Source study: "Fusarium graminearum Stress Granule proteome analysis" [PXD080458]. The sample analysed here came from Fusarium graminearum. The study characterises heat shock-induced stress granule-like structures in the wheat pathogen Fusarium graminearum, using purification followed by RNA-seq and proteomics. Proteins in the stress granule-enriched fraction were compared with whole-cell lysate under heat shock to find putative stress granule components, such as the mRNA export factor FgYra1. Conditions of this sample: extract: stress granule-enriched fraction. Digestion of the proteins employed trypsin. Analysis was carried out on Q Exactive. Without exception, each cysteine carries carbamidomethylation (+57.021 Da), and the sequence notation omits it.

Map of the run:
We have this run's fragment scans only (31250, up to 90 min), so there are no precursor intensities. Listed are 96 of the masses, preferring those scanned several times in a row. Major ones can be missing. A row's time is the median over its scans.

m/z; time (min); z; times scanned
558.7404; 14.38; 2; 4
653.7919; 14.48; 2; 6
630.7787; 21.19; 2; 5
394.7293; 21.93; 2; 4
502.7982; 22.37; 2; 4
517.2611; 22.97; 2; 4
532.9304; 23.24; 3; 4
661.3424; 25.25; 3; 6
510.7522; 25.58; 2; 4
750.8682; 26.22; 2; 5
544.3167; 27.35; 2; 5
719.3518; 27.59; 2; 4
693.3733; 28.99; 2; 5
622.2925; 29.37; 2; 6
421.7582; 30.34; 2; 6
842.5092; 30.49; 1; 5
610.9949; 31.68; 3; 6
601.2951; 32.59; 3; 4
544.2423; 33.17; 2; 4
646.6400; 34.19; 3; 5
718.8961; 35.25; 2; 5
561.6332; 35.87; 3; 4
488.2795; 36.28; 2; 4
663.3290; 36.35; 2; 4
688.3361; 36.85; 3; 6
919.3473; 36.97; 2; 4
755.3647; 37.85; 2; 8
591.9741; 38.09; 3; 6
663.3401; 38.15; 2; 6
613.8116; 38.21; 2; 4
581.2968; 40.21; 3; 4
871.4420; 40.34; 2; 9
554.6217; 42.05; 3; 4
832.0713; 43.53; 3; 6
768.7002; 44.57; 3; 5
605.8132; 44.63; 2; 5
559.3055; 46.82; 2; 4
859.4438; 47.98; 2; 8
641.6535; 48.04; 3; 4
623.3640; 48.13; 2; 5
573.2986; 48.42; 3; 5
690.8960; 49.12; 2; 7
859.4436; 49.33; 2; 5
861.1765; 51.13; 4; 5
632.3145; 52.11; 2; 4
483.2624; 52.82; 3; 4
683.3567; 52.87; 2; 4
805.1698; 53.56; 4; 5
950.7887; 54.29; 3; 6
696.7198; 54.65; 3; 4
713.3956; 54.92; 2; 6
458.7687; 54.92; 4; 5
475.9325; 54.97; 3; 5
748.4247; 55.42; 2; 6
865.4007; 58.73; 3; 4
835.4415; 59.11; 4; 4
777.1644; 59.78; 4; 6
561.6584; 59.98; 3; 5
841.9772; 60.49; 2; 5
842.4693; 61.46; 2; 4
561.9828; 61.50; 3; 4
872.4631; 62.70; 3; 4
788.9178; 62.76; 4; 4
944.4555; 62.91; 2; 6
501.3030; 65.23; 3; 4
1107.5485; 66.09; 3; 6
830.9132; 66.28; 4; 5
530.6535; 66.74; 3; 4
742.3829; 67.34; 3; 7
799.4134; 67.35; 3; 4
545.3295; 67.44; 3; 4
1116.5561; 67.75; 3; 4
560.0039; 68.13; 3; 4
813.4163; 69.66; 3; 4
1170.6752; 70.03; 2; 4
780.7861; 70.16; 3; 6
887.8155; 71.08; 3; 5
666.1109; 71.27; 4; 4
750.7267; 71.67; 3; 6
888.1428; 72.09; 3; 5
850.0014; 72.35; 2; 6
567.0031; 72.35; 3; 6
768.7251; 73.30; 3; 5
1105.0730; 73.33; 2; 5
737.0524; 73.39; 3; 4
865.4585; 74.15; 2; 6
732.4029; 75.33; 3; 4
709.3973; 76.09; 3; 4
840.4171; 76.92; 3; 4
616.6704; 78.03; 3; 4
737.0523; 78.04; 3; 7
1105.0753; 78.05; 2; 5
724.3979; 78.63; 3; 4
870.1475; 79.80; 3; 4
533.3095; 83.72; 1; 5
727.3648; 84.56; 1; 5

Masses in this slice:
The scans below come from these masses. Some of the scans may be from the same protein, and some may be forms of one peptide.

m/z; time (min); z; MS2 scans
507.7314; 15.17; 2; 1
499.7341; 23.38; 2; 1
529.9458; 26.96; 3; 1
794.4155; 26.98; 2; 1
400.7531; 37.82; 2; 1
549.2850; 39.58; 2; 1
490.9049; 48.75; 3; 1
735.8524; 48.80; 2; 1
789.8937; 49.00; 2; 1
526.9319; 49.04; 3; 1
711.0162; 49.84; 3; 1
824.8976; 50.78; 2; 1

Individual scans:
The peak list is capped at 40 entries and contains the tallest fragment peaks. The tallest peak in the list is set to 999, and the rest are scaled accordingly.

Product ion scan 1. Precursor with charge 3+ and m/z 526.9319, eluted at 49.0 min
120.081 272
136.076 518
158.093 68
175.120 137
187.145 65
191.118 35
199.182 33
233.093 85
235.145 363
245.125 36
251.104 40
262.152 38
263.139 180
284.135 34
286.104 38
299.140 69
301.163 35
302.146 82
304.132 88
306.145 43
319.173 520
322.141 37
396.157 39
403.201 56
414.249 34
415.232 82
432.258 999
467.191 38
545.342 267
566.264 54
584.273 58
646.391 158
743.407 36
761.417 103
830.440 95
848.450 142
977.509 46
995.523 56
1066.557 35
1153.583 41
Top candidate: VYYSAFSDTIIGSR (confidence 0.99)
Peak identities: 120.08 = imm(F); 136.08 = imm(Y); 158.09 = y1-NH3; 175.12 = y1; 233.09 = internal YS-H2O; 235.15 = a2; 251.10 = internal YS; 262.15 = y2; 263.14 = b2; 301.16 = y3-H2O; 302.15 = y3-NH3; 304.13 = internal YSA-H2O; 306.15 = internal SAF; 319.17 = y3; 322.14 = internal YSA; 414.25 = y4-H2O; 415.23 = y4-NH3; 432.26 = y4; 545.34 = y5; 566.26 = b5-H2O; 584.27 = b5; 646.39 = y6; 743.41 = y7-H2O; 761.42 = y7; 830.44 = y8-H2O; 848.45 = y8; 977.51 = y9-H2O; 995.52 = y9; 1066.56 = y10; 1153.58 = y11

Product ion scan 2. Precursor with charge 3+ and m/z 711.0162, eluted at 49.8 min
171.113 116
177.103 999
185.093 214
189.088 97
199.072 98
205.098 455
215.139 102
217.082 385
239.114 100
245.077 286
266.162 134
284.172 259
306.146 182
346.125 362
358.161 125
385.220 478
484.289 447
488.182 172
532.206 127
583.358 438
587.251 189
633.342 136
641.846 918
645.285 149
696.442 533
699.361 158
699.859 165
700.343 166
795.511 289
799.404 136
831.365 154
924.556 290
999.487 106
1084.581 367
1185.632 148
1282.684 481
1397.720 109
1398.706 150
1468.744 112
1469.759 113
Top candidate: GFTDEIADPTCEVLVVTHK (confidence 0.99)
Peak identities: 177.10 = a2; 189.09 = internal TD-CO; 199.07 = internal TD-H2O; 205.10 = b2; 217.08 = internal TD; 239.11 = internal TH; 245.08 = internal DE; 266.16 = y2-H2O; 284.17 = y2; 306.15 = b3; 346.13 = internal TDE; 358.16 = internal DEI; 385.22 = y3; 484.29 = y4; 488.18 = internal PTCE; 532.21 = b5-H2O; 583.36 = y5; 587.25 = internal PTCEV; 641.85 = y11²⁺; 645.29 = b6-H2O; 696.44 = y6; 699.36 = y12²⁺; 699.86 = y12²⁺ isotope; 795.51 = y7; 924.56 = y8; 1084.58 = y9; 1185.63 = y10; 1282.68 = y11; 1397.72 = y12; 1468.74 = y13; 1469.76 = y13 isotope

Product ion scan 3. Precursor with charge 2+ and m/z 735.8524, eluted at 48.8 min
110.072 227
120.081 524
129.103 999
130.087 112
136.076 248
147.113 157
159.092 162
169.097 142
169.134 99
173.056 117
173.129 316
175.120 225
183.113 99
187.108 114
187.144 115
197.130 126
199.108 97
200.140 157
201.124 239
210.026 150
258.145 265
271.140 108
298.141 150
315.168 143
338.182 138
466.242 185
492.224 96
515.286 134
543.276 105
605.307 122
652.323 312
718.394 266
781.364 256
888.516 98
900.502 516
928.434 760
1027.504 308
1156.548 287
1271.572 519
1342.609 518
Top candidate: KADEVFEWSFGR (confidence 0.99)
Peak identities: 120.08 = imm(F); 159.09 = imm(W); 175.12 = y1; 183.11 = b2-NH3; 200.14 = b2; 298.14 = b3-NH3; 315.17 = b3; 466.24 = y4; 515.29 = a5; 543.28 = b5; 652.32 = y5; 781.36 = y6; 928.43 = y7; 1027.50 = y8; 1156.55 = y9; 1271.57 = y10; 1342.61 = y11

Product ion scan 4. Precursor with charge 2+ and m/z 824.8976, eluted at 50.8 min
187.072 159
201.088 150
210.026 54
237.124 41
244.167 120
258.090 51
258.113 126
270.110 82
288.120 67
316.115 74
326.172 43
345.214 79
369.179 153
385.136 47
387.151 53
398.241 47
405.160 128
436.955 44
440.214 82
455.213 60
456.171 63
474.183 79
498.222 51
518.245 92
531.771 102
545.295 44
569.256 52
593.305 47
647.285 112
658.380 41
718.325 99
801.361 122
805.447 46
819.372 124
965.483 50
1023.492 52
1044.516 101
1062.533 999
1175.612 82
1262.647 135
Top candidate: ADAESLPCFLEATPK (confidence 0.99)
Peak identities: 187.07 = b2; 201.09 = internal AE; 244.17 = y2; 258.09 = internal PC; 258.11 = b3; 270.11 = internal AES-H2O; 288.12 = internal AES; 316.12 = internal DAE; 345.21 = y3; 387.15 = b4; 398.24 = y4-H2O; 405.16 = internal PCF; 456.17 = b5-H2O; 474.18 = b5; 518.25 = internal LPCF; 531.77 = y9²⁺; 545.30 = y5; 569.26 = b6-H2O; 647.29 = internal PCFLE; 658.38 = y6; 718.33 = internal PCFLEA; 805.45 = y7; 965.48 = y8; 1044.52 = y9-H2O; 1062.53 = y9; 1175.61 = y10; 1262.65 = y11

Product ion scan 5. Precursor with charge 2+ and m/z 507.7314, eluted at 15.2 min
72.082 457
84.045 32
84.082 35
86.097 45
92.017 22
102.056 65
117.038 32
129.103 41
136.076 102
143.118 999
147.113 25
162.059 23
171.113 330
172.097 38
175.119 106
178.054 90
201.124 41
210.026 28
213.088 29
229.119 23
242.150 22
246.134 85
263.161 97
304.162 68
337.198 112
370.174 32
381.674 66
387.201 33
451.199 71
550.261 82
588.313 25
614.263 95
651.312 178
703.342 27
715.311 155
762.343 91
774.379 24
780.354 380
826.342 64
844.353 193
Top candidate: AVETYM[Oxidation]ER (confidence 0.99)
Peak identities: 72.08 = imm(V); 84.05 = imm(E-H2O); 102.06 = imm(E); 136.08 = imm(Y); 143.12 = a2; 171.11 = b2; 175.12 = y1; 201.12 = internal VE-CO; 229.12 = internal VE; 304.16 = y2; 387.20 = y3-CH4SO; 451.20 = y3; 550.26 = y4-CH4SO; 614.26 = y4; 651.31 = y5-CH4SO; 715.31 = y5; 780.35 = y6-CH4SO; 826.34 = y6-H2O; 844.35 = y6

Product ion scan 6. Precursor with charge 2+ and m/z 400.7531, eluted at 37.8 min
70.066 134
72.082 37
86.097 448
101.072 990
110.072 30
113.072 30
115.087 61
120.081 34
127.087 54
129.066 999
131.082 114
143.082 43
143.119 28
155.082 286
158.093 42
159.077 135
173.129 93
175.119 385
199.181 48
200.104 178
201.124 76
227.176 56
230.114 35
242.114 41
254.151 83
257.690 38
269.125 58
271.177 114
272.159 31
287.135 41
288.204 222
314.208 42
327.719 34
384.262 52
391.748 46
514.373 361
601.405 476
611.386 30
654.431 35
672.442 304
Top candidate: GAASLLLR (confidence 0.99)
Peak identities: 86.10 = imm(L/I); 101.07 = a2; 115.09 = internal AA-CO; 129.07 = b2; 131.08 = internal AS-CO; 143.08 = internal AA; 158.09 = y1-NH3; 159.08 = internal AS; 173.13 = internal SL-CO; 175.12 = y1; 199.18 = internal LL-CO; 200.10 = b3; 201.12 = internal SL; 227.18 = internal LL; 230.11 = internal AAS; 254.15 = internal ASL-H2O; 257.69 = y4²⁺; 269.13 = b4-H2O; 271.18 = y2-NH3; 272.16 = internal ASL; 287.14 = b4; 288.20 = y2; 314.21 = internal SLL; 327.72 = y6-H2O²⁺; 384.26 = y3-NH3; 391.75 = prec-H2O²⁺; 514.37 = y4; 601.41 = y5; 654.43 = y6-H2O; 672.44 = y6

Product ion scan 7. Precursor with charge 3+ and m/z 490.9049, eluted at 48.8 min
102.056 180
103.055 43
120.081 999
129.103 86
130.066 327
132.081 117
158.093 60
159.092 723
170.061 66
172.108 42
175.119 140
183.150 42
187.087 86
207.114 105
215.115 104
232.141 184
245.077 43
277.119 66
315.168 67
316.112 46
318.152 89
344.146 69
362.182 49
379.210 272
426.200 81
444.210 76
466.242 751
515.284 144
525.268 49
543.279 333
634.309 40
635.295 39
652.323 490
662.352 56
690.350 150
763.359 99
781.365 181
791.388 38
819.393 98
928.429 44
The same neutral mass as scan 3, at another charge and at about the same time. The peaks in common include scan 3's b3, b5, y1, y4, y5, y6 and y7.
Top candidate: KADEVFEWSFGR (confidence 0.99)
Peak identities: 102.06 = imm(E); 120.08 = imm(F); 158.09 = y1-NH3; 159.09 = imm(W); 175.12 = y1; 215.12 = y2-NH3; 232.14 = y2; 245.08 = internal DE; 277.12 = internal FE; 315.17 = b3; 318.15 = y5-NH3²⁺; 344.15 = internal DEV; 362.18 = y3-NH3; 379.21 = y3; 426.20 = b4-H2O; 444.21 = b4; 466.24 = y4; 515.28 = a5; 525.27 = b5-H2O; 543.28 = b5; 634.31 = y5-H2O; 635.30 = y5-NH3; 652.32 = y5; 662.35 = a6; 690.35 = b6; 763.36 = y6-H2O; 781.37 = y6; 819.39 = b7; 928.43 = y7

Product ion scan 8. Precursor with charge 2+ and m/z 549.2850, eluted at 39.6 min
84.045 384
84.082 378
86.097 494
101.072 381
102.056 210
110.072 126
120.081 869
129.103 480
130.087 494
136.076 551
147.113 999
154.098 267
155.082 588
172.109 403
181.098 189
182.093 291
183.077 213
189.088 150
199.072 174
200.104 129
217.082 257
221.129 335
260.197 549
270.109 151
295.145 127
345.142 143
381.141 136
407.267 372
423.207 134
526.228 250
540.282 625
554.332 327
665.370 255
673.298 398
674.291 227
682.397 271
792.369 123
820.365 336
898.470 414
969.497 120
Top candidate: QASEQFFLK (confidence 0.99)
Peak identities: 84.05 = imm(E-H2O); 84.08 = imm(K-NH3); 86.10 = imm(L/I); 101.07 = a1; 102.06 = imm(E); 120.08 = imm(F); 129.10 = y1-H2O; 130.09 = y1-NH3; 147.11 = y1; 172.11 = a2; 182.09 = b2-H2O; 183.08 = b2-NH3; 189.09 = internal SE-CO; 199.07 = internal SE-H2O; 200.10 = b2; 217.08 = internal SE; 260.20 = y2; 270.11 = b3-NH3; 295.15 = internal FF; 345.14 = internal SEQ; 407.27 = y3; 423.21 = internal QFF; 526.23 = b5-H2O; 540.28 = prec-H2O²⁺; 554.33 = y4; 665.37 = y5-NH3; 673.30 = b6-H2O; 682.40 = y5; 820.37 = b7-H2O; 898.47 = y7

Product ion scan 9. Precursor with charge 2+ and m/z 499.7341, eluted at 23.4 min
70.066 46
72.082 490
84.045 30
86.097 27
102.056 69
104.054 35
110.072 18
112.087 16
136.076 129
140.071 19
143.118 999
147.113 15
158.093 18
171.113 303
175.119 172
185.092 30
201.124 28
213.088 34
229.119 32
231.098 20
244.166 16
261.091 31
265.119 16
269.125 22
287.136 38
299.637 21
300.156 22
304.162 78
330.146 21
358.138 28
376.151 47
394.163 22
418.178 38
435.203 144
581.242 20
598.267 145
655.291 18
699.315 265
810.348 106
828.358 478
Against scan 5, the neutral mass is about 15.99 Da lighter. Recurring here: that scan's b2, y1 and y2. Moved by the same mass: scan 5's y3 to 435.20, y4 to 598.27, y5 to 699.32, y6 to 828.36.
Top candidate: AVETYMER (confidence 0.99)
Peak identities: 72.08 = imm(V); 84.05 = imm(E-H2O); 102.06 = imm(E); 104.05 = imm(M); 112.09 = imm(R-NH3); 136.08 = imm(Y); 143.12 = a2; 158.09 = y1-NH3; 171.11 = b2; 175.12 = y1; 201.12 = internal VE-CO; 213.09 = internal ET-H2O; 229.12 = internal VE; 231.10 = internal ET; 261.09 = internal ME; 265.12 = internal TY; 287.14 = y2-NH3; 299.64 = y4²⁺; 300.16 = b3; 304.16 = y2; 376.15 = internal ETY-H2O; 394.16 = internal ETY; 418.18 = y3-NH3; 435.20 = y3; 581.24 = y4-NH3; 598.27 = y4; 699.32 = y5; 810.35 = y6-H2O; 828.36 = y6

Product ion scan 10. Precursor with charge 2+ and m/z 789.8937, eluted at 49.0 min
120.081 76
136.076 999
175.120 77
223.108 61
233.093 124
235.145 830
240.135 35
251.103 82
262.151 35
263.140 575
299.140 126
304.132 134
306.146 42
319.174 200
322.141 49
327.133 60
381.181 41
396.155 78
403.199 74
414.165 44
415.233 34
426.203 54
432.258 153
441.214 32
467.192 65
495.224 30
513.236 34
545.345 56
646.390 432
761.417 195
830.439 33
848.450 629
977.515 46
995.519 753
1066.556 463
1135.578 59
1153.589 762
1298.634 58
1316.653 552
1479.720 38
Same neutral mass as scan 1, in a different charge state and at about the same time. The peaks in common include scan 1's y4, y5, y6, y7, y8, y9, y10 and y11.
Top candidate: VYYSAFSDTIIGSR (confidence 0.99)
Peak identities: 120.08 = imm(F); 136.08 = imm(Y); 175.12 = y1; 223.11 = internal YS-CO; 233.09 = internal YS-H2O; 235.15 = a2; 251.10 = internal YS; 262.15 = y2; 263.14 = b2; 299.14 = internal YY-CO; 304.13 = internal YSA-H2O; 306.15 = internal SAF; 319.17 = y3; 322.14 = internal YSA; 327.13 = internal YY; 396.16 = internal YYS-H2O; 414.17 = internal YYS; 415.23 = y4-NH3; 426.20 = b3; 432.26 = y4; 495.22 = b4-H2O; 513.24 = b4; 545.35 = y5; 646.39 = y6; 761.42 = y7; 830.44 = y8-H2O; 848.45 = y8; 977.52 = y9-H2O; 995.52 = y9; 1066.56 = y10; 1135.58 = y11-H2O; 1153.59 = y11; 1298.63 = y12-H2O; 1316.65 = y12; 1479.72 = y13

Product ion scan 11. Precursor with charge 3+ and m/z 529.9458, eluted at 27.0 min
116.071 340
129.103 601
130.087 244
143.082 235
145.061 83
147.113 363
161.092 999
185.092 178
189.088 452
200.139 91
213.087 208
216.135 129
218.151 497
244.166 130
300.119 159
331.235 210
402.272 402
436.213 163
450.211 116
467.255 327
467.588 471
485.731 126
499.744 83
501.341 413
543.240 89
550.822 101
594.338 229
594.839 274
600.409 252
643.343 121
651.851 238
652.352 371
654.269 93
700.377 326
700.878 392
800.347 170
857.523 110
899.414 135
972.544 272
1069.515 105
Top candidate: TSPDSKDEQVVALAK (confidence 0.99)
Peak identities: 129.10 = y1-H2O; 130.09 = y1-NH3; 147.11 = y1; 161.09 = a2; 185.09 = internal SP; 189.09 = b2; 200.14 = y2-H2O; 213.09 = internal PD; 216.14 = internal SK; 218.15 = y2; 300.12 = internal SPD; 331.24 = y3; 402.27 = y4; 467.26 = y13³⁺; 467.59 = y13³⁺ isotope; 501.34 = y5; 543.24 = internal PDSKD; 550.82 = y10²⁺; 594.34 = y11²⁺; 594.84 = y11²⁺ isotope; 600.41 = y6; 643.34 = y12-NH3²⁺; 651.85 = y12²⁺; 652.35 = y12²⁺ isotope; 700.38 = y13²⁺; 700.88 = y13²⁺ isotope; 972.54 = y9

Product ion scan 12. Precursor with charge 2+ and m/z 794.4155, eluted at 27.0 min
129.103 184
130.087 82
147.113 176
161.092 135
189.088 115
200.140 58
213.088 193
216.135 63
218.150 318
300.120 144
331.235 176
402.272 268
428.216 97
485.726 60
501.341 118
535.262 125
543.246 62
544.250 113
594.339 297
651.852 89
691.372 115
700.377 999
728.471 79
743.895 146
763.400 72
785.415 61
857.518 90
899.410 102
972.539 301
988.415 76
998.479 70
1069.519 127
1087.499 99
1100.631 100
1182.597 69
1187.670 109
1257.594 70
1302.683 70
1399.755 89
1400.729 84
Same neutral mass as scan 11, at another charge and at about the same time. Recurring here: scan 11's y2, y3, y4, y5, y9, y11²⁺, y12²⁺ and y13²⁺.
Top candidate: TSPDSKDEQVVALAK (confidence 0.99)
Peak identities: 129.10 = y1-H2O; 130.09 = y1-NH3; 147.11 = y1; 161.09 = a2; 189.09 = b2; 200.14 = y2-H2O; 213.09 = internal PD; 216.14 = internal SK; 218.15 = y2; 300.12 = internal SPD; 331.24 = y3; 402.27 = y4; 428.22 = internal PDSK; 501.34 = y5; 543.25 = internal PDSKD; 544.25 = b10²⁺; 594.34 = y11²⁺; 651.85 = y12²⁺; 691.37 = y13-H2O²⁺; 700.38 = y13²⁺; 728.47 = y7; 743.90 = y14²⁺; 785.42 = prec-H2O²⁺; 857.52 = y8; 972.54 = y9; 988.42 = b9; 1087.50 = b10; 1100.63 = y10; 1187.67 = y11; 1257.59 = b12; 1302.68 = y12; 1399.76 = y13

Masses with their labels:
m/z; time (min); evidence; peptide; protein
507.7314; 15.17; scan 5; AVETYM[Oxidation]ER; 1-alkyl-2-acetylglycerophosphocholine esterase (A0A9N8R7Z1)
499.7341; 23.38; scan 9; AVETYMER; 1-alkyl-2-acetylglycerophosphocholine esterase (A0A9N8R7Z1)
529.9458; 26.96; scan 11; TSPDSKDEQVVALAK; 1-alkyl-2-acetylglycerophosphocholine esterase (A0A9N8R7Z1)
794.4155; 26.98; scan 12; TSPDSKDEQVVALAK; 1-alkyl-2-acetylglycerophosphocholine esterase (A0A9N8R7Z1)
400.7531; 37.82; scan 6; GAASLLLR; 1-alkyl-2-acetylglycerophosphocholine esterase (A0A9N8R7Z1)
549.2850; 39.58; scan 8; QASEQFFLK; 1-alkyl-2-acetylglycerophosphocholine esterase (A0A9N8R7Z1)
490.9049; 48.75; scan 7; KADEVFEWSFGR; 1-alkyl-2-acetylglycerophosphocholine esterase (A0A9N8R7Z1)
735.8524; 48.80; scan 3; KADEVFEWSFGR; 1-alkyl-2-acetylglycerophosphocholine esterase (A0A9N8R7Z1)
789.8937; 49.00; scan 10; VYYSAFSDTIIGSR; 1-alkyl-2-acetylglycerophosphocholine esterase (A0A9N8R7Z1)
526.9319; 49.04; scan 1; VYYSAFSDTIIGSR; 1-alkyl-2-acetylglycerophosphocholine esterase (A0A9N8R7Z1)
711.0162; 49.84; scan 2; GFTDEIADPTCEVLVVTHK; 1-alkyl-2-acetylglycerophosphocholine esterase (A0A9N8R7Z1)
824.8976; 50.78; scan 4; ADAESLPCFLEATPK; 1-alkyl-2-acetylglycerophosphocholine esterase (A0A9N8R7Z1)

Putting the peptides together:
- Scans 1, 2, 3, 4, 5, 6, 7, 8, 9, 10, 11 and 12: 8 peptides of 1-alkyl-2-acetylglycerophosphocholine esterase (MDCFG202_LOCUS31873, A0A9N8R7Z1, Gibberella zeae). These scans cover residues 19-32, 39-81, 141-148, 154-168 and 181-200 of its 865 residues.